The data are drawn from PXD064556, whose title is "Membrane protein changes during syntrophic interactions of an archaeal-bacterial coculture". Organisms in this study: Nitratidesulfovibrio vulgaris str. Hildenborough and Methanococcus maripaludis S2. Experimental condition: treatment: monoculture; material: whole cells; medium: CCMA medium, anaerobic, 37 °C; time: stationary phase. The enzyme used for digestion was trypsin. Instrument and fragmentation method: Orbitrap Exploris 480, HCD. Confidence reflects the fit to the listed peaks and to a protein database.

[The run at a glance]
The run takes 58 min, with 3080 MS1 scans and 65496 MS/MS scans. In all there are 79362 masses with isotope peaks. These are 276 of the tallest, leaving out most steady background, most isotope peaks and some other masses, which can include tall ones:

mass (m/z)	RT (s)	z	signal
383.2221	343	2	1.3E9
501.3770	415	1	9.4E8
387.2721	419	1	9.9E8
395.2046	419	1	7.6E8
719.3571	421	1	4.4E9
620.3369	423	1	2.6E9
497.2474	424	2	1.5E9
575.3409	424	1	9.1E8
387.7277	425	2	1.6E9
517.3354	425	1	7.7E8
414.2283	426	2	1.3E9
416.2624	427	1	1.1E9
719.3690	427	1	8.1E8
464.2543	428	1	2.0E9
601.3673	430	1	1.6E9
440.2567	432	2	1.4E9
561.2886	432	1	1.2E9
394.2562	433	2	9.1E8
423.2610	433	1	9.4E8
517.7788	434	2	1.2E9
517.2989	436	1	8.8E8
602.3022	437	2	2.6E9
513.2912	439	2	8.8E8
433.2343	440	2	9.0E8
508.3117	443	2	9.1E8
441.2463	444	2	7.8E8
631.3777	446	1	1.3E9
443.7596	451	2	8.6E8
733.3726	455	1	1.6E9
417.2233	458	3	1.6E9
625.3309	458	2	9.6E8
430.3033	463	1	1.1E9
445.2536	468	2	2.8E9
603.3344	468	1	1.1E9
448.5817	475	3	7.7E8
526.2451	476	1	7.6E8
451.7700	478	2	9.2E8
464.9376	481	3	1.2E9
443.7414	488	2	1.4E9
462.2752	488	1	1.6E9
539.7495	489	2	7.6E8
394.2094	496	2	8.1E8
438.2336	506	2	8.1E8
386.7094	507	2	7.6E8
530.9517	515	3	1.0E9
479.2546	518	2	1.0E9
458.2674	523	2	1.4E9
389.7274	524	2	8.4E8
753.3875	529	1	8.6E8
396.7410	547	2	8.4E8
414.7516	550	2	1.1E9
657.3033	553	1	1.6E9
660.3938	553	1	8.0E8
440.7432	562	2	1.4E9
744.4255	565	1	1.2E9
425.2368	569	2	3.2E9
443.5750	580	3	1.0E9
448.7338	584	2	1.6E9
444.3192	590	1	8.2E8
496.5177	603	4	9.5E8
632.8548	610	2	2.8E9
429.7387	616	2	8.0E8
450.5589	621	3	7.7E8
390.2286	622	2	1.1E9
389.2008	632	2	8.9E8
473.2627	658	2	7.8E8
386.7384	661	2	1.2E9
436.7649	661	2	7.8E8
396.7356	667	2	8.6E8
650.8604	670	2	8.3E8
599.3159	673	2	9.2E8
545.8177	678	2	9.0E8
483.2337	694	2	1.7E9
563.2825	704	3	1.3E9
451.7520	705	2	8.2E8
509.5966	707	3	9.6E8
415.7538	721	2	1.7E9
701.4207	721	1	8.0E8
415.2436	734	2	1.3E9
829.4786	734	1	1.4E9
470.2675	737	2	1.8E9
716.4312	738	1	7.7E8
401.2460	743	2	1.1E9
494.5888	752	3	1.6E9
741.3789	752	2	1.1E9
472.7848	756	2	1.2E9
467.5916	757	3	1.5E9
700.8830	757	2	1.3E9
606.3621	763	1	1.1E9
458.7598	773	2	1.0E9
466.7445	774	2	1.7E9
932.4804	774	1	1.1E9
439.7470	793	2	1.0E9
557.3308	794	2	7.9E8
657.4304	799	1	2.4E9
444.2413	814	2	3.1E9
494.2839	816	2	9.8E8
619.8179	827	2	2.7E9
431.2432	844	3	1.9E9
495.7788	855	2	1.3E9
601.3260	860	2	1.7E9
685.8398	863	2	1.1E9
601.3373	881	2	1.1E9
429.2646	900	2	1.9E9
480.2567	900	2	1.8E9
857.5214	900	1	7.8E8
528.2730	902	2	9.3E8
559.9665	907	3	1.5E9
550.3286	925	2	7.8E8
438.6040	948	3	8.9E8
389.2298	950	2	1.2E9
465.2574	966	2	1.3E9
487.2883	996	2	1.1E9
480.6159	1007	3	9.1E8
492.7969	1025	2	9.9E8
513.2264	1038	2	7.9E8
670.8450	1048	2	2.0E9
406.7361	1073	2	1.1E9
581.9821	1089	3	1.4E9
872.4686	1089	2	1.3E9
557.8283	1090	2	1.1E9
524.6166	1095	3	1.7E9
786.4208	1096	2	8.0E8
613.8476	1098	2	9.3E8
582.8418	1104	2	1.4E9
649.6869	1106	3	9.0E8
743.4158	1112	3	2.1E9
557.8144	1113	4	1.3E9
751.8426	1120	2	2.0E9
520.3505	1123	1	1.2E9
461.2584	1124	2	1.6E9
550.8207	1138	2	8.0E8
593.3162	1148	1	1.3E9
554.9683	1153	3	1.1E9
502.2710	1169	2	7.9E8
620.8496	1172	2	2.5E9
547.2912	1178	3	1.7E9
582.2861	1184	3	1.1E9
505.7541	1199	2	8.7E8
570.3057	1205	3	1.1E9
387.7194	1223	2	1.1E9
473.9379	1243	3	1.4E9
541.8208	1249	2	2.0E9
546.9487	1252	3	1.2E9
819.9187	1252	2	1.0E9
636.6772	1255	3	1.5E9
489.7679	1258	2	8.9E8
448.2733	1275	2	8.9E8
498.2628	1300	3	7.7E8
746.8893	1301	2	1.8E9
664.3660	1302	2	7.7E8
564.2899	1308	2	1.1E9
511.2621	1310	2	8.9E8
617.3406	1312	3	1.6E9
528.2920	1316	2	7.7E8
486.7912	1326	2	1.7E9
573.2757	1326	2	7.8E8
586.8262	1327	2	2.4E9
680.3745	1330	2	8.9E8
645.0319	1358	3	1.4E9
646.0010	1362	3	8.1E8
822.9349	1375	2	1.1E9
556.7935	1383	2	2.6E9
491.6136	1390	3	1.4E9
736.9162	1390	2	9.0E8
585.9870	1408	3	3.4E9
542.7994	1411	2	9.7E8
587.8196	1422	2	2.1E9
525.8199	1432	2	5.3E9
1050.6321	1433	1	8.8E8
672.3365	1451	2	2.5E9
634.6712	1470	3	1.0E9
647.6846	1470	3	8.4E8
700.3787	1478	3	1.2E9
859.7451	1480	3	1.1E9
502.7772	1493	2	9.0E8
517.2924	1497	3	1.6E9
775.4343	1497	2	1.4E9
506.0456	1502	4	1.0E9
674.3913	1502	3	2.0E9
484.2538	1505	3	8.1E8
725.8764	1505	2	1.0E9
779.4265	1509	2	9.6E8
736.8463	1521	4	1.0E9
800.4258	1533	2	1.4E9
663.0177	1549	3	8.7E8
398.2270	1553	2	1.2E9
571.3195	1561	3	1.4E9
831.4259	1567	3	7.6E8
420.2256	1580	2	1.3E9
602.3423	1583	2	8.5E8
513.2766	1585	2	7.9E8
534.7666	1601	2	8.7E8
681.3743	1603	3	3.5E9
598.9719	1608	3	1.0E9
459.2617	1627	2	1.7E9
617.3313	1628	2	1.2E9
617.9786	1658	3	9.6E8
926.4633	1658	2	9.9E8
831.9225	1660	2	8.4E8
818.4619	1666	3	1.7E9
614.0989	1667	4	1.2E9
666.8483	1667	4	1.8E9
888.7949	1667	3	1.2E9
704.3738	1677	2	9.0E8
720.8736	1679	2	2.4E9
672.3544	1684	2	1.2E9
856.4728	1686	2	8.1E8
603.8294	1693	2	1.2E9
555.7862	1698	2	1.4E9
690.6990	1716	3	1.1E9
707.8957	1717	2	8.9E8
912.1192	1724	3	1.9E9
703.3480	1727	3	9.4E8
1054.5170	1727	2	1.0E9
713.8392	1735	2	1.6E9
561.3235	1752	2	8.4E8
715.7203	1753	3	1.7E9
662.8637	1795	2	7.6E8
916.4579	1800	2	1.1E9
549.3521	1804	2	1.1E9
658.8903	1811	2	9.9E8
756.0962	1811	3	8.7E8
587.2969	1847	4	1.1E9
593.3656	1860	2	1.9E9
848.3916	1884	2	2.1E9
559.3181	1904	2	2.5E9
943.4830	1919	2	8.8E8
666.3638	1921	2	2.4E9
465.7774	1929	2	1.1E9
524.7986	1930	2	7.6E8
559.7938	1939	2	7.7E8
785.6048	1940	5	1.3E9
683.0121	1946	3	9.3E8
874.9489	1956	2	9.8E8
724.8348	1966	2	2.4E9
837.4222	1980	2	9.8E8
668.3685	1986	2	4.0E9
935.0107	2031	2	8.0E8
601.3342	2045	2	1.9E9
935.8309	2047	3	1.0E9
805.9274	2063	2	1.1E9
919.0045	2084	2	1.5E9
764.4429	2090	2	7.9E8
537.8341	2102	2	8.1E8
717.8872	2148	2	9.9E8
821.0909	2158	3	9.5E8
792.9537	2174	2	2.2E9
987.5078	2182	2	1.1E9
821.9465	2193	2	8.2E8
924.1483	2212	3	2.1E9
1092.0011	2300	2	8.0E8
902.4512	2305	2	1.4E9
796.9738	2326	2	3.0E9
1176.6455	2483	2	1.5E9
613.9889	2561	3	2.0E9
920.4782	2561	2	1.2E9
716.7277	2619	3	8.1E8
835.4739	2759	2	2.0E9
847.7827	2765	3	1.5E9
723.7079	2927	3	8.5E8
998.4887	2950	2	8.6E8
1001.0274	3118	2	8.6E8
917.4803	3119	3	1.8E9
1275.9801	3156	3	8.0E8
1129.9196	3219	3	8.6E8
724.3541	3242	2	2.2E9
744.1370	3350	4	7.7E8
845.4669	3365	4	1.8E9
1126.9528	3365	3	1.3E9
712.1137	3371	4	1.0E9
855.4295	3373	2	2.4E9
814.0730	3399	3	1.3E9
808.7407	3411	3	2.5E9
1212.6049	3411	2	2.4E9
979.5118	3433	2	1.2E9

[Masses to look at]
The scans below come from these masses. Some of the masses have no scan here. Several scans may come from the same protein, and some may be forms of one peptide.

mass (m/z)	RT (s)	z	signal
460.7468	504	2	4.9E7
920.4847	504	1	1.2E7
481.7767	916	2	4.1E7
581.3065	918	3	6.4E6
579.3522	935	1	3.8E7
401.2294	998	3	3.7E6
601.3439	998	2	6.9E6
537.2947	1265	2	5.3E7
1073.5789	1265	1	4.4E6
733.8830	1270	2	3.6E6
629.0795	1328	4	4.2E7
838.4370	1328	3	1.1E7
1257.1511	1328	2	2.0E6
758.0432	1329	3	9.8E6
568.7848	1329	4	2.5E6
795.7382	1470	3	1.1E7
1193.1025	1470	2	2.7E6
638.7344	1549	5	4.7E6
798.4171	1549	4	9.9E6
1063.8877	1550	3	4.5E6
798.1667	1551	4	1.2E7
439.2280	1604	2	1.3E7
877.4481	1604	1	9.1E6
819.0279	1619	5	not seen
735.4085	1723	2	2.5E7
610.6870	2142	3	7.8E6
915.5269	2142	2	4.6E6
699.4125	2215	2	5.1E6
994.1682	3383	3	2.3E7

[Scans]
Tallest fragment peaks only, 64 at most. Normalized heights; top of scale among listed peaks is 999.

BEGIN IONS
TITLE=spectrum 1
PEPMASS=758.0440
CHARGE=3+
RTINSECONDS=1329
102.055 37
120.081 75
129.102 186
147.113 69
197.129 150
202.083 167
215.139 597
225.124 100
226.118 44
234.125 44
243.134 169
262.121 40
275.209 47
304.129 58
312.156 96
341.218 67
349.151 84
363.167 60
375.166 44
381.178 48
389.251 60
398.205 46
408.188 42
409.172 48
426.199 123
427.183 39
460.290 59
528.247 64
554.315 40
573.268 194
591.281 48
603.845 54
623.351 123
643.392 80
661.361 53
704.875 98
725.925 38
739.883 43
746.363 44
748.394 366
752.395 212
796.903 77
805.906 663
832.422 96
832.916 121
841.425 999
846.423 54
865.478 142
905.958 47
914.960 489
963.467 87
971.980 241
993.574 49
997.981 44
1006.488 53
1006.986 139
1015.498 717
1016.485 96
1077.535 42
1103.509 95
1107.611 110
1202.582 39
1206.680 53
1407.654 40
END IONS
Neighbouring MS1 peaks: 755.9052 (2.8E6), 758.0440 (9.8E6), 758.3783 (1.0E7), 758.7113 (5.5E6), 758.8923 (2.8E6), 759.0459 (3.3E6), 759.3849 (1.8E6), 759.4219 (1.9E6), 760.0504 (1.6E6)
Assigned peaks: y15^2 = 841.425, y18^2 = 1015.498, y14^2 = 805.906, a2 = 215.139, y16^2 = 914.960, y13^2 = 748.394, y17^2 = 971.980, y6 = 752.395, b5-H2O = 573.268, y1-H2O = 129.102, b2 = 243.134, internal SN = 202.083, y7 = 865.478, y18-NH3^2 = 1006.986, y5 = 623.351, b4-H2O = 426.199, y15-NH3^2 = 832.916, y9 = 1107.611, b2-H2O = 225.124, y12^2 = 704.875, b3-H2O = 312.156, y15-H2O^2 = 832.422, y17-NH3^2 = 963.467, internal SNF = 349.151, y14-H2O^2 = 796.903, immonium F = 120.081, y1 = 147.113, y3 = 389.251, y4 = 460.290, y10^2 = 603.845, y18-H2O^2 = 1006.488, y11^2 = 661.361, y10 = 1206.680, y8 = 993.574, b5 = 591.281, y2 = 275.209, y16-H2O^2 = 905.958, internal NF-CO = 234.125, y13-NH3^2 = 739.883, y9^2 = 554.315, internal NF = 262.121, b13 = 1407.654, b4-NH3 = 427.183, a1 = 102.055
Best candidate: ELSNFADSSDVNKIEYANKK (99%)
Source protein: Indolepyruvate oxidoreductase subunit IorA (iorA2, Q6LZB6)

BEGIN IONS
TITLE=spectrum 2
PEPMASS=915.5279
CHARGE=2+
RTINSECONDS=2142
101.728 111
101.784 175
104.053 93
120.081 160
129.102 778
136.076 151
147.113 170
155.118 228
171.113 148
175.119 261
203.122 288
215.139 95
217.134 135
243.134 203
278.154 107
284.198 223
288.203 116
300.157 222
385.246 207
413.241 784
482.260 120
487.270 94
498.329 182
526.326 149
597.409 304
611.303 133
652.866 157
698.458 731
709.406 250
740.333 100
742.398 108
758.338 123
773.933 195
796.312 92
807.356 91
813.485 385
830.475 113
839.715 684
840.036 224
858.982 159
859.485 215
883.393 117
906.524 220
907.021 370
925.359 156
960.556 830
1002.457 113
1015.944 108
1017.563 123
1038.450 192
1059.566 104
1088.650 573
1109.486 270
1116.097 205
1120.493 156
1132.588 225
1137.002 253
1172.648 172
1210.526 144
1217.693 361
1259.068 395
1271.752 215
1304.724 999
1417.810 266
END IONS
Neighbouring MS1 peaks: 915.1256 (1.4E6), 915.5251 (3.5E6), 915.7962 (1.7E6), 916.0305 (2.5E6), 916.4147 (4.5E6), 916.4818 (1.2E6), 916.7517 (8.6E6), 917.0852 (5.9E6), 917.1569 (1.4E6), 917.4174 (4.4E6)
Assigned peaks: y11 = 1304.724, y8 = 960.556, b4 = 413.241, y6 = 698.458, y9 = 1088.650, y7 = 813.485, parent-H2O^2 M+1 = 907.021, y10 = 1217.693, y5 = 597.409, y12 = 1417.810, y1 = 175.119, y12^2 = 709.406, b10 = 1132.588, b3 = 284.198, internal GLE = 300.157, parent-H2O^2 = 906.524, y15^2 M+1 = 859.485, a4 = 385.246, internal LE = 243.134, y13^2 = 773.933, a5 = 498.329, immonium F = 120.081, y15^2 = 858.982, y11^2 = 652.866, b5 = 526.326, b2 = 171.113, b9 = 1017.563, y2 = 288.203, y14^2 = 830.475, b7 = 742.398, internal LE-CO = 215.139
Best candidate: LGLEISEKFDTPVILR (99%)
Source protein: Indolepyruvate oxidoreductase subunit IorA (iorA2, Q6LZB6)

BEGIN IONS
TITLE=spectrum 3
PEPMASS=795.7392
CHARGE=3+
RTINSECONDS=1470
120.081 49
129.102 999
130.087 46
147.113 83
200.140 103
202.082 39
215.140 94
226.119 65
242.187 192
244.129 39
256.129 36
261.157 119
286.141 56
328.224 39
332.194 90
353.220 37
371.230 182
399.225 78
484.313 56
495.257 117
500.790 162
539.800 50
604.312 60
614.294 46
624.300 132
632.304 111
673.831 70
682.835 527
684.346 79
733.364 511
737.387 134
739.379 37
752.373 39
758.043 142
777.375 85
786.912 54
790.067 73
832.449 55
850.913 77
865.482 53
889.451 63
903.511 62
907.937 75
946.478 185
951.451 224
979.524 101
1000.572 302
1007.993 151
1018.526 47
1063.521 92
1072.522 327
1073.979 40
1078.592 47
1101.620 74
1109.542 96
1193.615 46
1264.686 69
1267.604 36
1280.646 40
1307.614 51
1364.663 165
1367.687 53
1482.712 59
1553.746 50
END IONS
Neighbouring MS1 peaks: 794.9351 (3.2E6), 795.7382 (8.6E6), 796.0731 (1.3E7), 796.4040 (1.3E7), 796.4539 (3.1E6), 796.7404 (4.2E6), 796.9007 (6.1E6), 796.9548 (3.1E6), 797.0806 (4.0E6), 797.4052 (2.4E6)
Assigned peaks: y1-H2O = 129.102, y19^2 = 1072.522, y17^2 = 951.451, b2 = 242.187, b3 = 371.230, y18^2 = 1007.993, y20^3 = 758.043, y6 = 737.387, y5 = 624.300, y2 = 261.157, y4 = 495.257, y8 = 979.524, y3 = 332.194, y14^2 = 777.375, y1 = 147.113, y12^2 = 684.346, y15^2 = 850.913, y16^2 = 907.937, parent-NH3^3 = 790.067, y13 = 1482.712, b4 = 484.313, y7 = 865.482, y12 = 1367.687, b12 = 1307.614, y14 = 1553.746, y9^2 = 539.800, immonium F = 120.081, b9 = 1018.526, y9 = 1078.592, y10 = 1193.615, y1-NH3 = 130.087, y11 = 1280.646, internal SN = 202.082, y2-NH3 = 244.129, b3-H2O = 353.220
Best candidate: LKELSNFADSSDVNKIEYANK (99%)
Source protein: Indolepyruvate oxidoreductase subunit IorA (iorA2, Q6LZB6)

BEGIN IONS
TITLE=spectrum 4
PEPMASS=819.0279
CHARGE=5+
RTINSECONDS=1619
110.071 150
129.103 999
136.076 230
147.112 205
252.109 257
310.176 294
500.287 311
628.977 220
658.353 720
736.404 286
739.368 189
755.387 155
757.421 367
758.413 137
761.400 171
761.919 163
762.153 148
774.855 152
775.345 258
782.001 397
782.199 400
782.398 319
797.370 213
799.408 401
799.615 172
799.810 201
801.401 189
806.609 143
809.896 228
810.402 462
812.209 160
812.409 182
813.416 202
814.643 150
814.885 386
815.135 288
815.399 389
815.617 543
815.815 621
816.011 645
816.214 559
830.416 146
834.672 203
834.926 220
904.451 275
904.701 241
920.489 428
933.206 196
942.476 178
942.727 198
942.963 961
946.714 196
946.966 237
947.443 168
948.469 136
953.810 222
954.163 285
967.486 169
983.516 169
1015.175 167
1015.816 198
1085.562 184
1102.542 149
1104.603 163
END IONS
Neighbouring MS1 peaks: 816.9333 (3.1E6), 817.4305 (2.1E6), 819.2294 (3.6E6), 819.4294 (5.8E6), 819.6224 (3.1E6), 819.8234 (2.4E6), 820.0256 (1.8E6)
Assigned peaks: y1-H2O = 129.103, y17^2 = 942.963, y7 = 658.353, parent-NH3^5 M+2 = 816.011, parent-NH3^5 M+1 = 815.815, parent-NH3^5 M+3 = 816.214, parent-NH3^5 = 815.617, y9 = 920.489, y8 = 757.421, y5 = 500.287, b19^3 = 736.404, immonium Y = 136.076, b24^3 = 953.810, y17^3 = 628.977, y1 = 147.112, b7 = 739.368, b17^2 = 983.516, b9 = 967.486, b26^3 = 1015.175, y14^2 = 755.387, immonium H = 110.071
Best candidate: VSHSQSLVELEEKEKIELKPYDYNPSKYVSAPANAK (90%)
Source protein: Indolepyruvate oxidoreductase subunit IorA (iorA2, Q6LZB6)

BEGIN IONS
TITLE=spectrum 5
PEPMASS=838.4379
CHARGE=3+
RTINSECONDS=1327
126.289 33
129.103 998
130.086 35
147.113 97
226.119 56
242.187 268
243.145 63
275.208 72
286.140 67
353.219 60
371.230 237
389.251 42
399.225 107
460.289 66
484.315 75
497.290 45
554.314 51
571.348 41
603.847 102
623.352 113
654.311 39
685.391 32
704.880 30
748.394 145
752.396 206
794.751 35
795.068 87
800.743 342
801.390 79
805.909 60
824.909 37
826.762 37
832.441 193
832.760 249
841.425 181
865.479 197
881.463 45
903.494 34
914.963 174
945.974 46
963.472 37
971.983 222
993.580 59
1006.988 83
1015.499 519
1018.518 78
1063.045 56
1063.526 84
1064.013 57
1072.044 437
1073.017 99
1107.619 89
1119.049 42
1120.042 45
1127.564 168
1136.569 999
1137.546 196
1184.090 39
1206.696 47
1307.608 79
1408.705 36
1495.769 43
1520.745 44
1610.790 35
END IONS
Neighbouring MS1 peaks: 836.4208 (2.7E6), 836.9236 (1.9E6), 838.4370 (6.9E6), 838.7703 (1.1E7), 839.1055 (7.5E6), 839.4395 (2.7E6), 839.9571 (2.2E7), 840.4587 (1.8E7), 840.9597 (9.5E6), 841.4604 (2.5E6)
Against scan 3, the neutral mass is about 128.10 Da heavier. Shared peaks include that scan's b2, b3, b4, b9, b12 and y1. Moved by the same mass: scan 3's y2 to 389.251 (y3 here), y3 to 460.289 (y4 here), y4 to 623.352 (y5 here), y5 to 752.396 (y6 here), y6 to 865.479 (y7 here).
Assigned peaks: y20^2 = 1136.569, y1-H2O = 129.103, y18^2 = 1015.499, y19^2 = 1072.044, y21^3 = 800.743, b2 = 242.187, parent-NH3^3 = 832.760, b3 = 371.230, y17^2 = 971.983, y6 = 752.396, y7 = 865.479, y15^2 = 841.425, y16^2 = 914.963, y20-H2O^2 = 1127.564, y13^2 = 748.394, y5 = 623.352, y10^2 = 603.847, y1 = 147.113, y9 = 1107.619, y19-NH3^2 = 1063.526, y18-NH3^2 = 1006.988, b12 = 1307.608, b9 = 1018.518, b4 = 484.315, y2 = 275.208, y4 = 460.289, internal NK = 243.145, b3-H2O = 353.219, y14^2 = 805.909, y8 = 993.580, b19^2 = 1063.045, y9^2 = 554.314, y10 = 1206.696, b17^2 = 945.974, b20^2 = 1120.042, y8^2 = 497.290, b16^2 = 881.463, b14 = 1520.745, y13 = 1495.769, y3 = 389.251, b5 = 571.348, b21^2 = 1184.090, b12^2 = 654.311, b15^2 = 824.909, y17-NH3^2 = 963.472, y1-NH3 = 130.086, y14 = 1610.790, b8 = 903.494, b6 = 685.391, y12^2 = 704.880
Best candidate: LKELSNFADSSDVNKIEYANKK (99%)
Source protein: Indolepyruvate oxidoreductase subunit IorA (iorA2, Q6LZB6)

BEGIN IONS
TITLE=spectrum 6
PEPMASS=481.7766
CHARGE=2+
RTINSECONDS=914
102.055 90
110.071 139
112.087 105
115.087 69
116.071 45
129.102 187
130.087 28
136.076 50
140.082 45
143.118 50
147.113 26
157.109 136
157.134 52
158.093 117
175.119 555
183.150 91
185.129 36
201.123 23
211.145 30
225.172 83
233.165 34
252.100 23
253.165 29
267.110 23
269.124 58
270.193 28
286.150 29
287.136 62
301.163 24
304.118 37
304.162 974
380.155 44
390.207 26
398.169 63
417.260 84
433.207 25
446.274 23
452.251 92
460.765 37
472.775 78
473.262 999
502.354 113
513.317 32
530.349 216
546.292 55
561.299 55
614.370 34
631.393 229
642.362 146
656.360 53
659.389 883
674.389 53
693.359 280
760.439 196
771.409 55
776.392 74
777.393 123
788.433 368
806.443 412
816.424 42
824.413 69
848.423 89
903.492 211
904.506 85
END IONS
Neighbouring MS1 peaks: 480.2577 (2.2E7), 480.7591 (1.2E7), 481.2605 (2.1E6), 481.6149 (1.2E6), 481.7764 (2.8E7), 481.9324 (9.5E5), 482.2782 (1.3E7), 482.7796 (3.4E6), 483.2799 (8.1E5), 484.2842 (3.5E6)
Assigned peaks: parent-NH3^2 = 473.262, y2 = 304.162, b5 = 659.389, y1 = 175.119, y6 = 806.443, b6 = 788.433, y5 = 693.359, a5 = 631.393, b4 = 530.349, a6 = 760.439, b5-NH3 = 642.362, y1-H2O = 157.109, y1-NH3 = 158.093, a4 = 502.354, immonium R-NH3 = 112.087, immonium E = 102.055, b3 = 417.260, parent-H2O^2 = 472.775, y2-NH3 = 287.136, y4 = 546.292, b6-NH3 = 771.409, b4-NH3 = 513.317, y2-H2O = 286.150, b2-NH3 = 253.165, b2 = 270.193, y3 = 433.207
Best candidate: RIFIEER (99%)
Source protein: Indolepyruvate oxidoreductase subunit IorA (iorA2, Q6LZB6)
Likely also present: IKADVELIDNGKK, 3+, precursor 481.61. Ions: y1 = 147.113, y4 = 446.274, y5 = 561.299, b6 = 656.360, y6 = 674.389

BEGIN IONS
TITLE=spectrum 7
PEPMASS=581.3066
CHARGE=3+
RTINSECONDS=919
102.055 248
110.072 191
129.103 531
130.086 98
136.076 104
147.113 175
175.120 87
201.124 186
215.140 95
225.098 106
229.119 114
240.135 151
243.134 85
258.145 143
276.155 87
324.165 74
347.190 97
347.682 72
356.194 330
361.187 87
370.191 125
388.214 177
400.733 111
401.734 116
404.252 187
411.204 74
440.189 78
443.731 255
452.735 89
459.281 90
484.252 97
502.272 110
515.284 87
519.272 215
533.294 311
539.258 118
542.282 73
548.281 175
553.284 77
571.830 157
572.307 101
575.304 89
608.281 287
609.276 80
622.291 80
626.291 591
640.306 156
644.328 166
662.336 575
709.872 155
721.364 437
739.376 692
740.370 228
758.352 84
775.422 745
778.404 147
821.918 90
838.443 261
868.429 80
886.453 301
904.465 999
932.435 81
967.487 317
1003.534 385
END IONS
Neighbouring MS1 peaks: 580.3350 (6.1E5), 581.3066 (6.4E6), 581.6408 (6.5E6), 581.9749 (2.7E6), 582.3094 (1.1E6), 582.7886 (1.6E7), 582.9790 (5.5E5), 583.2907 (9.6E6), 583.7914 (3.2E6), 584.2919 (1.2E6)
Compared with scan 4, this peptide measures about 2349.21 Da lighter. Shared peaks include that scan's b7, b9 and y1.
Assigned peaks: y7 = 904.465, y6 = 775.422, b7 = 739.376, b6 = 626.291, y5 = 662.336, y1-H2O = 129.103, b7-H2O = 721.364, y8 = 1003.534, b9 = 967.487, y4 = 533.294, y7-H2O = 886.453, b6-H2O = 608.281, b8 = 838.443, y7-H2O^2 = 443.731, immonium E = 102.055, y13^3 = 519.272, immonium H = 110.072, y3 = 404.252, internal SL = 201.124, y6^2 = 388.214, y1 = 147.113, y14^3 = 548.281, y5-H2O = 644.328, y12^2 = 709.872, y13^2 = 778.404, y2-H2O = 258.145, b7^2 = 370.191, b5 = 539.258, internal VE = 229.119, y8^2 = 502.272, internal SH = 225.098, y1-NH3 = 130.086, b9^2 = 484.252, internal EL-CO = 215.140, y14^2 = 821.918, y7^2 = 452.735, parent-H2O^3 = 575.304, y4-H2O = 515.284, y2 = 276.155, b7-H2O^2 = 361.187, internal EL = 243.134, internal SHSQ = 440.189, b4 = 411.204, b3 = 324.165
Best candidate: VSHSQSLVELEEKEK (99%)
Source protein: Indolepyruvate oxidoreductase subunit IorA (iorA2, Q6LZB6)

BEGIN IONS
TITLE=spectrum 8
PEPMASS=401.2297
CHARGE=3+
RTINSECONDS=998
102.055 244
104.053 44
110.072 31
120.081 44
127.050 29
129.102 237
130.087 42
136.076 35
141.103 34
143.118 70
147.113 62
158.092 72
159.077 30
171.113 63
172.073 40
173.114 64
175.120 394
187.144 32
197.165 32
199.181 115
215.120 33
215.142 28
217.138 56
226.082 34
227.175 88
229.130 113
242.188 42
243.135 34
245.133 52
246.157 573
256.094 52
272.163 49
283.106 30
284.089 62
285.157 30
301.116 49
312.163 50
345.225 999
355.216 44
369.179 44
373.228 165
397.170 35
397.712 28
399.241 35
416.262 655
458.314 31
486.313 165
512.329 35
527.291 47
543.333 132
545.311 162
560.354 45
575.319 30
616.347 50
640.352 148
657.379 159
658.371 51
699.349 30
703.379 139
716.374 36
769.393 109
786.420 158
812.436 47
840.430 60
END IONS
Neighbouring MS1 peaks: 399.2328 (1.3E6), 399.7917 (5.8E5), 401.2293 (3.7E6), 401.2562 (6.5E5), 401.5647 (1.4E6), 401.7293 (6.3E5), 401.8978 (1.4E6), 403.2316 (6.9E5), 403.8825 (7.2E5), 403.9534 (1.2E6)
Assigned peaks: y3 = 345.225, y4 = 416.262, y2 = 246.157, y1 = 175.120, immonium E = 102.055, b3 = 373.228, b4 = 486.313, y5 = 545.311, b6 = 657.379, b7 = 786.420, b6-NH3 = 640.352, b5 = 543.333, y2-NH3 = 229.130, b7-NH3 = 769.393, y1-NH3 = 158.092, internal LG-CO = 143.118, y3^2 = 173.114, internal LG = 171.113, b8-NH3 = 840.430, internal LM-CO = 217.138, internal LM = 245.133, internal GNE = 301.116, y5-H2O = 527.291, y8-NH3 = 812.436, b3-H2O = 355.216, immonium M = 104.053, b2 = 242.188, internal GN = 172.073, y7 = 716.374, y4-NH3 = 399.241, a4 = 458.314, internal GNE-H2O = 283.106, internal LGN = 285.157, y7-NH3 = 699.349
Best candidate: KLMLGNEAVAR (99%)
Source protein: Indolepyruvate oxidoreductase subunit IorA (iorA2, Q6LZB6)

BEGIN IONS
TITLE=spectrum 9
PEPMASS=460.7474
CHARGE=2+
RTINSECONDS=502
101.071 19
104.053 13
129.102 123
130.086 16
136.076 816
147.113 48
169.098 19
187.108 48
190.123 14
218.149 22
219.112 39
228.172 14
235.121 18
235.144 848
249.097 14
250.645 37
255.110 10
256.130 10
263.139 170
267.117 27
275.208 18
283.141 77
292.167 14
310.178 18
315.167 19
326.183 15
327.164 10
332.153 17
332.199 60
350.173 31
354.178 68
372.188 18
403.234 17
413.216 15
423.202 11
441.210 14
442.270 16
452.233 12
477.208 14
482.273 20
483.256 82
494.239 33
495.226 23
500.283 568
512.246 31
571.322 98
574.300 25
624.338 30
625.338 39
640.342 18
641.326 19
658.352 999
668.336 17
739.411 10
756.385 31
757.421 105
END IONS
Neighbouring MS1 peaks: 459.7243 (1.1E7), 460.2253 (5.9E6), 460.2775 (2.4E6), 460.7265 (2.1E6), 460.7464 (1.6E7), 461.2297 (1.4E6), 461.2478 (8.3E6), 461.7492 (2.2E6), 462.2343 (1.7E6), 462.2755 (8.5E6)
Relative to scan 4, this peptide measures about 3170.62 Da lighter. Recurring here: that scan's y1, y5, y7 and y8.
Assigned peaks: y7 = 658.352, a2 = 235.144, immonium Y = 136.076, y5 = 500.283, b2 = 263.139, y1-H2O = 129.102, y8 = 757.421, y6 = 571.322, y5-NH3 = 483.256, internal PAN = 283.141, internal APAN = 354.178, y1 = 147.113, internal VS = 187.108, y5^2 = 250.645, b3 = 350.173, y2 = 218.149, y3-NH3 = 315.167, y7-NH3 = 641.326, internal AP = 169.098, y7-H2O = 640.342, y4 = 403.234, y1-NH3 = 130.086, parent-NH3^2 = 452.233, y8-H2O = 739.411, internal SAPA = 327.164, internal SAP = 256.130
Best candidate: YVSAPANAK (99%)
Source protein: Indolepyruvate oxidoreductase subunit IorA (iorA2, Q6LZB6)

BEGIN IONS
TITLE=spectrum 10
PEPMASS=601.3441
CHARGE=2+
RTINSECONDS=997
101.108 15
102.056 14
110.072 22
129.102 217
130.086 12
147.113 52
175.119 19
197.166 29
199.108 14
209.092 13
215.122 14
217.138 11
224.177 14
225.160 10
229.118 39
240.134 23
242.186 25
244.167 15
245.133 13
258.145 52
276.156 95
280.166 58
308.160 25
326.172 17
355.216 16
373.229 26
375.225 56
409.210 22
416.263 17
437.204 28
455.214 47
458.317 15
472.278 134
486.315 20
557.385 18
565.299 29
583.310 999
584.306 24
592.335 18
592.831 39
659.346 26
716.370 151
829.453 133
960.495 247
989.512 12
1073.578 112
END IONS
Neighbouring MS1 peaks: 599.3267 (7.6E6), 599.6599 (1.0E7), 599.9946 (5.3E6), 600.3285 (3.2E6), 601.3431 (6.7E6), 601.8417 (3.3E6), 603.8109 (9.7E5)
The same neutral mass as scan 8, in a different charge state and at about the same time. Shared peaks include scan 8's b2, b3, b4, y1, y4 and y7.
Assigned peaks: y9 = 960.495, y7 = 716.370, y8 = 829.453, y10 = 1073.578, parent-NH3^2 = 592.831, b3 = 373.229, y6 = 659.346, b2 = 242.186, b4 = 486.315, y1 = 175.119, parent-H2O^2 = 592.335, y4 = 416.263, b3-H2O = 355.216, a4 = 458.317, a1 = 101.108, b2-H2O = 224.177, immonium E = 102.056, b2-NH3 = 225.160
Best candidate: KLMLGNEAVAR (99%)
Source protein: Indolepyruvate oxidoreductase subunit IorA (iorA2, Q6LZB6)

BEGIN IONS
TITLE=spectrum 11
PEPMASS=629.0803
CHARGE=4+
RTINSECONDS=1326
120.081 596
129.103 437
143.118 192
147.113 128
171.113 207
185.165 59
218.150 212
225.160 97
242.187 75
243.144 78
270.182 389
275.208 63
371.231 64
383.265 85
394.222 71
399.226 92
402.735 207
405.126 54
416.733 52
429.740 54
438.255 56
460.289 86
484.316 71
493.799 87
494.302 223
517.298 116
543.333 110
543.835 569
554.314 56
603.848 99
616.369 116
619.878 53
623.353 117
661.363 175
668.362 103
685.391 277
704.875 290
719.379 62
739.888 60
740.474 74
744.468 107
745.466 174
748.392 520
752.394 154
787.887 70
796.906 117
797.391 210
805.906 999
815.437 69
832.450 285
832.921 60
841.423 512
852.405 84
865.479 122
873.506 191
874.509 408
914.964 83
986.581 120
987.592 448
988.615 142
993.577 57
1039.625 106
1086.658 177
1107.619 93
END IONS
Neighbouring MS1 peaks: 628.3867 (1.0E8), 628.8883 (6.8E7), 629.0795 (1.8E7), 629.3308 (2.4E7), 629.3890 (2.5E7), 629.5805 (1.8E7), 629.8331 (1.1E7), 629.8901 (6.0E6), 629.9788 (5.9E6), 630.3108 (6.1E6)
Same neutral mass as scan 5, in a different charge state and at about the same time. Shared peaks include scan 5's y9, y9^2, y10^2, y12^2, y13^2, y14^2, y15^2 and y16^2.
Assigned peaks: y14^2 = 805.906, immonium F = 120.081, y13^2 = 748.392, y15^2 = 841.423, y1-H2O = 129.103, y12^2 = 704.875, b7 = 832.450, b6 = 685.391, y14-NH3^2 = 797.391, y11^2 = 661.363, y6 = 752.394, y1 = 147.113, y7 = 865.479, y5 = 623.353, y14-H2O^2 = 796.906, b6-NH3 = 668.362, y10^2 = 603.848, b2-NH3 = 225.160, y9 = 1107.619, y4 = 460.289, y16^2 = 914.964, internal NK = 243.144, b2 = 242.187, b4 = 484.316, b7-NH3 = 815.437, b3 = 371.231, y2 = 275.208, y13-NH3^2 = 739.888, y15-NH3^2 = 832.921, y8 = 993.577, y9^2 = 554.314, internal DSSD = 405.126, b7^2 = 416.733
Best candidate: LKELSNFADSSDVNKIEYANKK (99%)
Source protein: Indolepyruvate oxidoreductase subunit IorA (iorA2, Q6LZB6)
Likely also present: GIVIEKVGLEAK, 2+, precursor 628.39. Ions: b2 = 171.113, y2 = 218.150, b3 = 270.182, b4 = 383.265, y5 = 517.298, y6 = 616.369, y7 = 744.468, y8 = 873.506

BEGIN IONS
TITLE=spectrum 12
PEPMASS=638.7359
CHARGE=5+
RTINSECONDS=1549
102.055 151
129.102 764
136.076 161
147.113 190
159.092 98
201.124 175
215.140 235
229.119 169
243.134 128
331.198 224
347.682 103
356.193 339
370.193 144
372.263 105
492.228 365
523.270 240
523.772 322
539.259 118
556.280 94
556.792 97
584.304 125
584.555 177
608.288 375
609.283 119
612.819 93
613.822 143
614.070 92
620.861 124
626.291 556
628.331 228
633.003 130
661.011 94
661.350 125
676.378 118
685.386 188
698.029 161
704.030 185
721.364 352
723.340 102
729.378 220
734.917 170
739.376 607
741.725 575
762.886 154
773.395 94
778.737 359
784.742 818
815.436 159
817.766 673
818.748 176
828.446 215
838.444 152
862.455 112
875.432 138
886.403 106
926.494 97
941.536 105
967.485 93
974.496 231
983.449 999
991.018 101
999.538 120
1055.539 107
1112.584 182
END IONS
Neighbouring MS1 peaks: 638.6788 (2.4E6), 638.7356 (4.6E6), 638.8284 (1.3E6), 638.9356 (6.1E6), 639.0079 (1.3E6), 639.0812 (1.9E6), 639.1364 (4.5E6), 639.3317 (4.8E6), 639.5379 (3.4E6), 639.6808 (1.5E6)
Compared with scan 4, this peptide measures about 901.46 Da lighter. The peaks in common include scan 4's b7, b9 and y1. Shifted by that mass, divided by the ion's charge: scan 4's y17^2 to 492.228 (y8^2 here).
Assigned peaks: y8 = 983.449, y19^3 = 784.742, y1-H2O = 129.102, y20^3 = 817.766, b7 = 739.376, y18^3 = 741.725, b6 = 626.291, b6-H2O = 608.288, y8^2 = 492.228, b7-H2O = 721.364, internal EL-CO = 215.140, b17-H2O^2 = 974.496, y3 = 331.198, y1 = 147.113, y17^3 = 704.030, internal SL = 201.124, internal VE = 229.119, immonium Y = 136.076, b8 = 838.444, immonium E = 102.055, b7^2 = 370.193, internal EL = 243.134, y16^3 M+1 = 661.350, b5 = 539.259, b15^2 = 862.455, y17^2 = 1055.539, y7 = 886.403, y6 = 723.340, y16^2 = 991.018, y15^2 = 926.494, y16^3 = 661.011, y9^2 = 556.280, y10^2 = 612.819, b9 = 967.485
Best candidate: VSHSQSLVELEEKEKIELKPYDYNPSK (99%)
Source protein: Indolepyruvate oxidoreductase subunit IorA (iorA2, Q6LZB6)
Likely also present: VKFEDNAAVIVTPEGTPK, 3+, precursor 639.01. Ions: y6 = 628.331, y7 = 729.378, y8 = 828.446, b8 = 875.432, y9 = 941.536

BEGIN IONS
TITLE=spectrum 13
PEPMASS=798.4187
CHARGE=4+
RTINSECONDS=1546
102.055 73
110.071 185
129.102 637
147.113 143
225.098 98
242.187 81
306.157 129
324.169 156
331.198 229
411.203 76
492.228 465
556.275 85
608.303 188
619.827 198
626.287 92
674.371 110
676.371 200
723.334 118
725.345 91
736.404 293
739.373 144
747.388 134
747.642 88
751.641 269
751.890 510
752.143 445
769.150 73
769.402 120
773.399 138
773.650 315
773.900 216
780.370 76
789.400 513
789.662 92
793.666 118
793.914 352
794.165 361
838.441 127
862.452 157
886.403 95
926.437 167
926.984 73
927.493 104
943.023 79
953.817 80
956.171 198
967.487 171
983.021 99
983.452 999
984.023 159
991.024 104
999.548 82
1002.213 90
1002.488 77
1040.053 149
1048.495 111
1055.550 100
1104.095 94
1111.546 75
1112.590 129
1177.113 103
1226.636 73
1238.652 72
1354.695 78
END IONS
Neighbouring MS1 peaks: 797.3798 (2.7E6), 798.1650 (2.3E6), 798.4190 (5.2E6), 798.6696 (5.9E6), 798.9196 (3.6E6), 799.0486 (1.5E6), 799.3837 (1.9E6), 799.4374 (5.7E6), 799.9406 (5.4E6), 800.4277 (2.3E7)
Assigned peaks: y8 = 983.452, y1-H2O = 129.102, b14-H2O^2 = 789.400, y25^4 M+1 = 751.890, y8^2 = 492.228, y25^4 M+2 = 752.143, parent-NH3^4 M+1 = 794.165, parent-NH3^4 = 793.914, y26^4 M+1 = 773.650, b19^3 = 736.404, y25^4 = 751.641, y3 = 331.198, y26^4 M+2 = 773.900, y24^3 = 956.171, y5 = 608.303, immonium H = 110.071, b9 = 967.487, b15^2 = 862.452, b3 = 324.169, b18^2 = 1040.053, b7 = 739.373, y1 = 147.113, y26^4 = 773.399, b3-H2O = 306.157, b8 = 838.441, y6 = 723.334, parent-H2O^4 = 793.666, y16^2 = 991.024, y17^2 = 1055.550, internal SH = 225.098, y7 = 886.403, b19^2 = 1104.095, b6 = 626.287, y9^2 = 556.275, internal KI = 242.187, b24^3 = 953.817, b4 = 411.203, y9 = 1111.546, immonium E = 102.055
Best candidate: VSHSQSLVELEEKEKIELKPYDYNPSK at M+1 (99%)
Source protein: Indolepyruvate oxidoreductase subunit IorA (iorA2, Q6LZB6)

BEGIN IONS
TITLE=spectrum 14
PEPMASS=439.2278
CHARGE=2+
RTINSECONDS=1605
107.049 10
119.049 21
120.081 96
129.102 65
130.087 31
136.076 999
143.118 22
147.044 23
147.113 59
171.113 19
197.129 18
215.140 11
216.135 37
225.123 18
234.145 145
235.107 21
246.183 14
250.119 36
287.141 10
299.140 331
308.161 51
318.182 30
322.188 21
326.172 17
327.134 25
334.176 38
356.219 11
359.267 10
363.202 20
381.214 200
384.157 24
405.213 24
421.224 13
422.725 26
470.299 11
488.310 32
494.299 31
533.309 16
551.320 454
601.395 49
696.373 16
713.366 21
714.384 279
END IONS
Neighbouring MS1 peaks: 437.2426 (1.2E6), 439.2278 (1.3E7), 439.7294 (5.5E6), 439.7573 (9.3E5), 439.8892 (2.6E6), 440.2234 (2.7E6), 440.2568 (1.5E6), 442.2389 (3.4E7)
Assigned peaks: immonium Y = 136.076, y5 = 551.320, a2 = 299.140, y6 = 714.384, y3 = 381.214, y2 = 234.145, immonium F = 120.081, y1-H2O = 129.102, y1 = 147.113, internal YGI = 334.176, y2-H2O = 216.135, y4 = 494.299, y1-NH3 = 130.087, internal GIF = 318.182, b2 = 327.134, internal GIFS = 405.213, b3 = 384.157, internal GI-CO = 143.118, internal FS = 235.107, y3-H2O = 363.202, internal GI = 171.113, y5-H2O = 533.309, y6-H2O = 696.373
Best candidate: YYGIFSK (99%)
Source protein: Indolepyruvate oxidoreductase subunit IorA (iorA2, Q6LZB6)

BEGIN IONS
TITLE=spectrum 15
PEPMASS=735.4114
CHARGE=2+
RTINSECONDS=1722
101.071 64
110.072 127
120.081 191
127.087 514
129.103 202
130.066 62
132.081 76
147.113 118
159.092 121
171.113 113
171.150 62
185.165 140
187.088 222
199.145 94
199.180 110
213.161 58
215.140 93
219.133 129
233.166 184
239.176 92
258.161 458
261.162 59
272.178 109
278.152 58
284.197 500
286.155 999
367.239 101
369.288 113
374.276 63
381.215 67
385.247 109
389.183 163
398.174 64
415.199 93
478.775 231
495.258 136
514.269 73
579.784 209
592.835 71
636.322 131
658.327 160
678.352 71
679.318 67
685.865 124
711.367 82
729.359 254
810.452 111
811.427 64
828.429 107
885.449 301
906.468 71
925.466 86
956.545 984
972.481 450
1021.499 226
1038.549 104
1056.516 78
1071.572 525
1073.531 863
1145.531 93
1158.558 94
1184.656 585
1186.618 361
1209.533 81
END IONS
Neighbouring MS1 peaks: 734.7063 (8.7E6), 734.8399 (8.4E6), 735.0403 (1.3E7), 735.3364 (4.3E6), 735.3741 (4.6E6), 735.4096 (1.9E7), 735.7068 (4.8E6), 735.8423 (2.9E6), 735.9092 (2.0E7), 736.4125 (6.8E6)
Assigned peaks: y10 = 1073.531, b3 = 284.197, y9 = 972.481, y11 = 1186.618, y8 = 885.449, y6 = 729.359, y1-H2O = 129.103, y5 = 658.327, y4 = 495.258, y1 = 147.113, b2 = 171.113, internal GIIT = 385.247, y7 = 828.429, y3 = 381.215
Best candidate: IGIITSGVAYNYAK (90%)
Source protein: Indolepyruvate oxidoreductase subunit IorA (iorA2, Q6LZB6)

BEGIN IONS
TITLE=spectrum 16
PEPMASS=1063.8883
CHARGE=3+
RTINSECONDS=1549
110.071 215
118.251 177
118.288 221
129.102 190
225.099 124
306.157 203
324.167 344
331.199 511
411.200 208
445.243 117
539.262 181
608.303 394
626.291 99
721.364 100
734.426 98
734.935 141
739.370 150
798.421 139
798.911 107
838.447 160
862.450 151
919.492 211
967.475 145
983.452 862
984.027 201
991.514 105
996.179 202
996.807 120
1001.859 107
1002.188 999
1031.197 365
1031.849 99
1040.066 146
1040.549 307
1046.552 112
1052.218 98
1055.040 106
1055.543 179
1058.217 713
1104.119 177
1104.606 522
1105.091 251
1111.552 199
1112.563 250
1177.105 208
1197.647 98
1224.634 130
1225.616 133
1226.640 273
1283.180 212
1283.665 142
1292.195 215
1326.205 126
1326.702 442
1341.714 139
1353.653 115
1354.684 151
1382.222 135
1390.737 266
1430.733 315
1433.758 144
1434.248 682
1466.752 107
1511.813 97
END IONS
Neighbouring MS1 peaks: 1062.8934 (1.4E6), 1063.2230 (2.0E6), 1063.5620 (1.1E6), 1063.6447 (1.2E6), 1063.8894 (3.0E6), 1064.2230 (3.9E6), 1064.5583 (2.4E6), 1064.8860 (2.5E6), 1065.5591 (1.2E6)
The same neutral mass as scan 12, at another charge and at about the same time. Recurring here: scan 12's b6, b7, b8, b9, b15^2, y3, y8 and y17^2.
Assigned peaks: y8 = 983.452, parent-NH3^3 = 1058.217, y3 = 331.199, y5 = 608.303, b3 = 324.167, y9 M+1 = 1112.563, immonium H = 110.071, b22-NH3^2 = 1283.180, b4 = 411.200, b3-H2O = 306.157, y9 = 1111.552, y1-H2O = 129.102, b5 = 539.262, y17^2 = 1055.543, b19^2 = 1104.119, b8 = 838.447, b15^2 = 862.450, b7 = 739.370, b18^2 = 1040.066, b9 = 967.475, y24^2 = 1433.758, y10 = 1224.634, y22^2 = 1326.205, internal SH = 225.099, y4 = 445.243, y11 = 1353.653, y17-H2O^2 = 1046.552, y25^3 = 1001.859, b13 = 1466.752, b7-H2O = 721.364, b6 = 626.291
Best candidate: VSHSQSLVELEEKEKIELKPYDYNPSK (99%)
Source protein: Indolepyruvate oxidoreductase subunit IorA (iorA2, Q6LZB6)

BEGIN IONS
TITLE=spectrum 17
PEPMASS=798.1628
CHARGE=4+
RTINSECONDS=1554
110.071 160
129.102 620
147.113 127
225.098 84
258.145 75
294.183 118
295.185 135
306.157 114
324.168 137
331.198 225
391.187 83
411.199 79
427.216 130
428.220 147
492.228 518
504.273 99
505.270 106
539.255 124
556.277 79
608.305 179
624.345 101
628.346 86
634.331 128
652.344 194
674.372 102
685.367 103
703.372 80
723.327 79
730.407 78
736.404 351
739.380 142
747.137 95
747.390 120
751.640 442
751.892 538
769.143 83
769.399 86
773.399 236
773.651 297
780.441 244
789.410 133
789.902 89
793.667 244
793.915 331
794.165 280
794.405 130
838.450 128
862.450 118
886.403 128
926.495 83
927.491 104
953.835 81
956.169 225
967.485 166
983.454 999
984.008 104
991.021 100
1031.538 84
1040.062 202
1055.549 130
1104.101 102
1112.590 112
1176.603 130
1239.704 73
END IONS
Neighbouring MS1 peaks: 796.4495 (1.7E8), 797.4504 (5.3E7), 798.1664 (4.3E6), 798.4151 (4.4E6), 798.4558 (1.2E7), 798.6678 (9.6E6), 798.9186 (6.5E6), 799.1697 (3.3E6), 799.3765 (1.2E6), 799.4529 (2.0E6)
The same neutral mass as scan 16, at another charge and at about the same time. The peaks in common include that scan's b9, b15^2, b18^2, b19^2, y3, y5, y8 and y17^2.
Assigned peaks: y8 = 983.454, y1-H2O = 129.102, y25^4 M+1 = 751.892, y8^2 = 492.228, y25^4 = 751.640, b19^3 = 736.404, parent-NH3^4 = 793.915, y26^4 M+1 = 773.651, parent-NH3^4 M+1 = 794.165, parent-H2O^4 = 793.667, y26^4 = 773.399, y3 = 331.198, y24^3 = 956.169, b18^2 = 1040.062, y5 = 608.305, b9 = 967.485, immonium H = 110.071, y4-NH3 = 428.220, b7 = 739.380, b3 = 324.168, y13-NH3^2 = 789.410, y19^2 = 1176.603, y17^2 = 1055.549, y7 = 886.403, b8 = 838.450, y1 = 147.113, b5 = 539.255, b15^2 = 862.450, b3-H2O = 306.157, b19^2 = 1104.101, y16^2 = 991.021, b18-NH3^2 = 1031.538, internal SH = 225.098, y15^2 = 926.495, b4 = 411.199, y9^2 = 556.277, y6 = 723.327, internal EK = 258.145
Best candidate: VSHSQSLVELEEKEKIELKPYDYNPSK (98%)
Source protein: Indolepyruvate oxidoreductase subunit IorA (iorA2, Q6LZB6)

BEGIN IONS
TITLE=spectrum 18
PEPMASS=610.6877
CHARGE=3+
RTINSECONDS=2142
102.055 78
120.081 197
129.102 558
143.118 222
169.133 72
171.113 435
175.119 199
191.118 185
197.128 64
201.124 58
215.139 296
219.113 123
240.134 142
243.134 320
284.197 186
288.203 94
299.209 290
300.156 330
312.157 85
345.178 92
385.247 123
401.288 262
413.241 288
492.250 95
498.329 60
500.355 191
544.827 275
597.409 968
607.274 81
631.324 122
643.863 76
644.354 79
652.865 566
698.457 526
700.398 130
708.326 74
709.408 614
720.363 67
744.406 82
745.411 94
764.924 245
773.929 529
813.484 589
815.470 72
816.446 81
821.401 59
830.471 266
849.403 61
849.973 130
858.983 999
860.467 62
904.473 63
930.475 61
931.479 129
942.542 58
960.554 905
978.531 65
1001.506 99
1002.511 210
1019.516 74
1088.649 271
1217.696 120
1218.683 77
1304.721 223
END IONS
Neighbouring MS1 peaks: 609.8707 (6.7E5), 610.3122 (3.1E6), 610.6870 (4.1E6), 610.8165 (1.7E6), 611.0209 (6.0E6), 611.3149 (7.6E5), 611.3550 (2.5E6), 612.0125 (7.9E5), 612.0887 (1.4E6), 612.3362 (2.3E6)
Same neutral mass as scan 2, at another charge and at about the same time. The peaks in common include that scan's y9, y10, y11, y11^2, y12^2, y13^2, y14^2 and y15^2.
Assigned peaks: y15^2 = 858.983, y5 = 597.409, y8 = 960.554, y12^2 = 709.408, y7 = 813.484, y11^2 = 652.865, y13^2 = 773.929, y6 = 698.457, b2 = 171.113, internal GLE = 300.156, internal LE = 243.134, internal LE-CO = 215.139, y5^2 = 299.209, b4 = 413.241, y9^2 = 544.827, y9 = 1088.649, y14^2 = 830.471, y3 = 401.288, y13-H2O^2 = 764.924, y11 = 1304.721, a2 = 143.118, y1 = 175.119, immonium F = 120.081, y4 = 500.355, b3 = 284.197, y15-H2O^2 = 849.973, y12-H2O^2 = 700.398, a4 = 385.247, y10 = 1217.696, internal SEKF = 492.250, y2 = 288.203, internal SEK = 345.178, y11-NH3^2 = 644.354, immonium E = 102.055, y11-H2O^2 = 643.863, internal PV-CO = 169.133, internal PV = 197.128, y8-H2O = 942.542, internal IS = 201.124
Best candidate: LGLEISEKFDTPVILR (99%)
Source protein: Indolepyruvate oxidoreductase subunit IorA (iorA2, Q6LZB6)

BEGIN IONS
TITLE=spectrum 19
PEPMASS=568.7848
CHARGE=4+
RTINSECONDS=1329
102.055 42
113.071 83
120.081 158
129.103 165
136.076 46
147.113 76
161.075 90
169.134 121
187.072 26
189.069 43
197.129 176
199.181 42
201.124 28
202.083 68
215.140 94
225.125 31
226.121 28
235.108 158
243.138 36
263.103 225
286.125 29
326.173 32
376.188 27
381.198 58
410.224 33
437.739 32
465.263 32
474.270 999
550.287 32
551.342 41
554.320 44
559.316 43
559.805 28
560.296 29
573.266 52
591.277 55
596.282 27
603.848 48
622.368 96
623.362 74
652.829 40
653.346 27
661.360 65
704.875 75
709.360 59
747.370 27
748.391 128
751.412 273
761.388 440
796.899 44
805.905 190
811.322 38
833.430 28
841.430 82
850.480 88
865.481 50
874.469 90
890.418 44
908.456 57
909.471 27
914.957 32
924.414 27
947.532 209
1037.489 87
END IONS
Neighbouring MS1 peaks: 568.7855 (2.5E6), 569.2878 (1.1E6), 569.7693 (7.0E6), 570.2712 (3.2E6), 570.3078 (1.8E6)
The same neutral mass as scan 1, in a different charge state and at about the same time. The peaks in common include that scan's y9^2, y10^2, y11^2, y12^2, y13^2, y14^2, y15^2 and y16^2.
Assigned peaks: y14^2 = 805.905, y1-H2O = 129.103, immonium F = 120.081, y13^2 = 748.391, a2 = 215.140, y15^2 = 841.430, y1 = 147.113, y12^2 = 704.875, y11^2 = 661.360, b5 = 591.277, b5-H2O = 573.266, y7 = 865.481, y10^2 = 603.848, immonium Y = 136.076, y14-H2O^2 = 796.899, y9^2 = 554.320, a1 = 102.055, b2 = 243.138, y16^2 = 914.957, b2-H2O = 225.125
Best candidate: ELSNFADSSDVNKIEYANKK (99%)
Source protein: Indolepyruvate oxidoreductase subunit IorA (iorA2, Q6LZB6)

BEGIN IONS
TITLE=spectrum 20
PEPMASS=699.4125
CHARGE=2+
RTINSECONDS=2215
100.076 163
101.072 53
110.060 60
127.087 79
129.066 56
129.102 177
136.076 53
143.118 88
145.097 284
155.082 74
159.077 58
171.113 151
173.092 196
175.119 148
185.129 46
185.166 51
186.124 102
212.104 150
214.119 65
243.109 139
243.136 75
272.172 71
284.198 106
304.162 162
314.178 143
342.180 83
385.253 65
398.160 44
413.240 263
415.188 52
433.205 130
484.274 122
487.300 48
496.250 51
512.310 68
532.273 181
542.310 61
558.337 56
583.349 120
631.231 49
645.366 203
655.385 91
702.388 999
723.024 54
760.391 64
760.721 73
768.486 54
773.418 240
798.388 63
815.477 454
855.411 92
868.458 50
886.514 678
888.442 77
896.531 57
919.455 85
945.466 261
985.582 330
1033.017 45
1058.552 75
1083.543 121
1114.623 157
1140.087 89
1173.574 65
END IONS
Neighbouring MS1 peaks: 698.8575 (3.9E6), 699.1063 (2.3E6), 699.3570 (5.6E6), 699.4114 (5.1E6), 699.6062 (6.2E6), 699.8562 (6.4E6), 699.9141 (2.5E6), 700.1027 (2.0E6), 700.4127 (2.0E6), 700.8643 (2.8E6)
Assigned peaks: y8 = 702.388, y10 = 886.514, y9 = 815.477, y11 = 985.582, b4 = 413.240, y7 = 645.366, y12 = 1114.623, b2 = 171.113, y1 = 175.119, b6 = 583.349, b3 = 284.198, a2 = 143.118, internal LE = 243.136, b5 = 512.310, internal SA = 159.077, internal AG = 129.066, y6 = 558.337, internal AG-CO = 101.072, y5 = 487.300, internal AL = 185.129
Best candidate: VALEVAIGSAIAGAR (99%)
Source protein: Indolepyruvate oxidoreductase subunit IorA (iorA2, Q6LZB6)

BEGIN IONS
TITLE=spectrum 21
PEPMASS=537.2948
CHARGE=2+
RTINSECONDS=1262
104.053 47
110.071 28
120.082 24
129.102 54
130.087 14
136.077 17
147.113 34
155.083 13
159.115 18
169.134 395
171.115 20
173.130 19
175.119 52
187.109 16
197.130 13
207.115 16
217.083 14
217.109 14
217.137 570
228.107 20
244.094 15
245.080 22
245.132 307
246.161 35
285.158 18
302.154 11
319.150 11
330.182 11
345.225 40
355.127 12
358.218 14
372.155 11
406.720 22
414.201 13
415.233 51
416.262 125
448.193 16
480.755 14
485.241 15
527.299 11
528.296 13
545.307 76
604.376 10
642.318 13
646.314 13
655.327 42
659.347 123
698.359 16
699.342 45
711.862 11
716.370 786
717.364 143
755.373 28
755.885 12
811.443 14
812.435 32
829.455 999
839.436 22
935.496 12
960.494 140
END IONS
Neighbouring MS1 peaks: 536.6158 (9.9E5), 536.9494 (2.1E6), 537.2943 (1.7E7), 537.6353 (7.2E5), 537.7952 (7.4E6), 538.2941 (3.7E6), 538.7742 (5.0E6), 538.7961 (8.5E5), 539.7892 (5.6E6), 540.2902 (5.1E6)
Compared with scan 8, this peptide measures about 128.09 Da lighter. Recurring here: scan 8's y1, y2, y3, y4, y5 and y7. Moved by the same mass: that scan's b3 to 245.132 (b2 here), b4 to 358.218 (b3 here), b5 to 415.233 (b4 here).
Assigned peaks: y8 = 829.455, y7 = 716.370, a2 = 217.137, b2 = 245.132, y9 = 960.494, y4 = 416.262, y6 = 659.347, y5 = 545.307, y1 = 175.119, b4 = 415.233, immonium M = 104.053, y7-NH3 = 699.342, y3 = 345.225, y2 = 246.161, y8-NH3 = 812.435, y8-NH3^2 = 406.720, internal LG = 171.115, internal LGN = 285.158, y7-H2O = 698.359, internal NE = 244.094, y8-H2O = 811.443, b3 = 358.218, y9^2 = 480.755, parent-H2O^2 = 528.296, internal LGNE = 414.201, y6-NH3 = 642.318, internal MLG = 302.154, y5-H2O = 527.299, y6^2 = 330.182, internal GNEA = 372.155
Best candidate: LMLGNEAVAR (99%)
Source protein: Indolepyruvate oxidoreductase subunit IorA (iorA2, Q6LZB6)

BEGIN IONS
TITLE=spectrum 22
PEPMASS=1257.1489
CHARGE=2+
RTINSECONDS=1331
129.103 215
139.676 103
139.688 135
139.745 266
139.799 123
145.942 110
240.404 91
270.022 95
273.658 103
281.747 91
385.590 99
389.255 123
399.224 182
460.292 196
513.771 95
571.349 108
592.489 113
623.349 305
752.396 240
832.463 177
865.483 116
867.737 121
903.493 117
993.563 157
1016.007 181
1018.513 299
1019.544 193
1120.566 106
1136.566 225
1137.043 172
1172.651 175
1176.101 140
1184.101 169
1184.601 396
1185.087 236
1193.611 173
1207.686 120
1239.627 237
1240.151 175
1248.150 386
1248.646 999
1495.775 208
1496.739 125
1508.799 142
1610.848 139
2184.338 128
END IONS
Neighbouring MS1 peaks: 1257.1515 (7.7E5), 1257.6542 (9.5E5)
Same neutral mass as scan 5, at another charge and at about the same time. Shared peaks include that scan's y3, y4, y5, y6, y7, y8, y13 and y20^2.
Assigned peaks: parent-NH3^2 = 1248.646, b21^2 M+1 = 1184.601, parent-H2O^2 = 1248.150, y5 = 623.349, b9 = 1018.513, y6 = 752.396, y20^2 = 1136.566, y1-H2O = 129.103, y13 = 1495.775, y4 = 460.292, b7 = 832.463, b21^2 = 1184.101, y8 = 993.563, y3 = 389.255, b8 = 903.493, y7 = 865.483, b5 = 571.349
Best candidate: LKELSNFADSSDVNKIEYANKK (99%)
Source protein: Indolepyruvate oxidoreductase subunit IorA (iorA2, Q6LZB6)

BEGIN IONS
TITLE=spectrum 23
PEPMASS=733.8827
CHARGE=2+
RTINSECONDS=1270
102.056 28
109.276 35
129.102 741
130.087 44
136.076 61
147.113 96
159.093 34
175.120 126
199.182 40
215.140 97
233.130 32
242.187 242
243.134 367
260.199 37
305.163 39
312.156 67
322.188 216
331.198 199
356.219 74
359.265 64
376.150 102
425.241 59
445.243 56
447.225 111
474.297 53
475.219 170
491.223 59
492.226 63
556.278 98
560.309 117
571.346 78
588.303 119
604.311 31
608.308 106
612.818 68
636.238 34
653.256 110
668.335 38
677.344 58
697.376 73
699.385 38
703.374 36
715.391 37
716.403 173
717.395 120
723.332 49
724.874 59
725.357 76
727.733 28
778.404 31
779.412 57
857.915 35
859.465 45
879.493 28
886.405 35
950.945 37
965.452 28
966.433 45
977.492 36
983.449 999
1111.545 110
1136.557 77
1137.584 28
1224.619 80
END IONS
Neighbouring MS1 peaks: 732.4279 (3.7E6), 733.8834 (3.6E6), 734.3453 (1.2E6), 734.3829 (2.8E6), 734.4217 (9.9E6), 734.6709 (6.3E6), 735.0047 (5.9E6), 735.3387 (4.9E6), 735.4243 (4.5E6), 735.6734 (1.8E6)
Relative to scan 17, the neutral mass is about 1722.87 Da lighter. The peaks in common include that scan's y1, y3, y5, y6, y7, y8, y8^2 and y9^2.
Assigned peaks: y8 = 983.449, y1-H2O = 129.102, b2 = 243.134, internal LK = 242.187, y3 = 331.198, y9 = 1111.545, internal PYDYN = 653.256, y5 = 608.308, internal PYD = 376.150, y9^2 = 556.278, a2 = 215.140, y1 = 147.113, y10 = 1224.619, b9 = 1136.557, parent-NH3^2 = 725.357, b3 = 356.219, y10^2 = 612.818, y8^2 = 492.226, immonium Y = 136.076, parent-H2O^2 = 724.874, y11^2 = 677.344, y4 = 445.243, y6 = 723.332, y8-NH3 = 966.433, b7 = 859.465, y1-NH3 = 130.087, y11-H2O^2 = 668.335, y7 = 886.405, y10-NH3^2 = 604.311, immonium E = 102.056, y8-H2O = 965.452
Best candidate: IELKPYDYNPSK (99%)
Source protein: Indolepyruvate oxidoreductase subunit IorA (iorA2, Q6LZB6)

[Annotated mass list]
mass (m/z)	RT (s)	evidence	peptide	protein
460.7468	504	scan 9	YVSAPANAK	iorA2
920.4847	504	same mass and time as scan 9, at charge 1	YVSAPANAK	iorA2
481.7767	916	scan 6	RIFIEER	iorA2
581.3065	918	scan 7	VSHSQSLVELEEKEK	iorA2
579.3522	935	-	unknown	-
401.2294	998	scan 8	KLMLGNEAVAR	iorA2
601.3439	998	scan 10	KLMLGNEAVAR	iorA2
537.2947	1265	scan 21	LMLGNEAVAR	iorA2
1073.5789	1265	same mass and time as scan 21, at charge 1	LMLGNEAVAR	iorA2
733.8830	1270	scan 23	IELKPYDYNPSK	iorA2
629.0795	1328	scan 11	LKELSNFADSSDVNKIEYANKK	iorA2
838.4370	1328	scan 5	LKELSNFADSSDVNKIEYANKK	iorA2
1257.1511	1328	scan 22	LKELSNFADSSDVNKIEYANKK	iorA2
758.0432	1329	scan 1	ELSNFADSSDVNKIEYANKK	iorA2
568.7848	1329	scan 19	ELSNFADSSDVNKIEYANKK	iorA2
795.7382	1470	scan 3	LKELSNFADSSDVNKIEYANK	iorA2
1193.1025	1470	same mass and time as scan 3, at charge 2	LKELSNFADSSDVNKIEYANK	iorA2
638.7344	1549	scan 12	VSHSQSLVELEEKEKIELKPYDYNPSK	iorA2
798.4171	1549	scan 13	VSHSQSLVELEEKEKIELKPYDYNPSK at M+1	iorA2
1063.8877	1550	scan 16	VSHSQSLVELEEKEKIELKPYDYNPSK	iorA2
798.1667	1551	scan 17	VSHSQSLVELEEKEKIELKPYDYNPSK	iorA2
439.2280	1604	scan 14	YYGIFSK	iorA2
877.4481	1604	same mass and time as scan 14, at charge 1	YYGIFSK	iorA2
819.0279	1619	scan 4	VSHSQSLVELEEKEKIELKPYDYNPSKYVSAPANAK	iorA2
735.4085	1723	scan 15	IGIITSGVAYNYAK	iorA2
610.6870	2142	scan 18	LGLEISEKFDTPVILR	iorA2
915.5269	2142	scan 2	LGLEISEKFDTPVILR	iorA2
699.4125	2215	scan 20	VALEVAIGSAIAGAR	iorA2
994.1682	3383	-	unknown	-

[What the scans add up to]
- Scans 1, 2, 3, 4, 5, 6, 7, 8, 9, 10, 11, 12, 13, 14, 15, 16, 17, 18, 19, 20, 21, 22 and 23: 15 peptides of Indolepyruvate oxidoreductase subunit IorA (iorA2, Q6LZB6). These scans cover residues 3-13, 54-68, 118-124, 142-157, 162-197 and 200-242 of its 578 residues.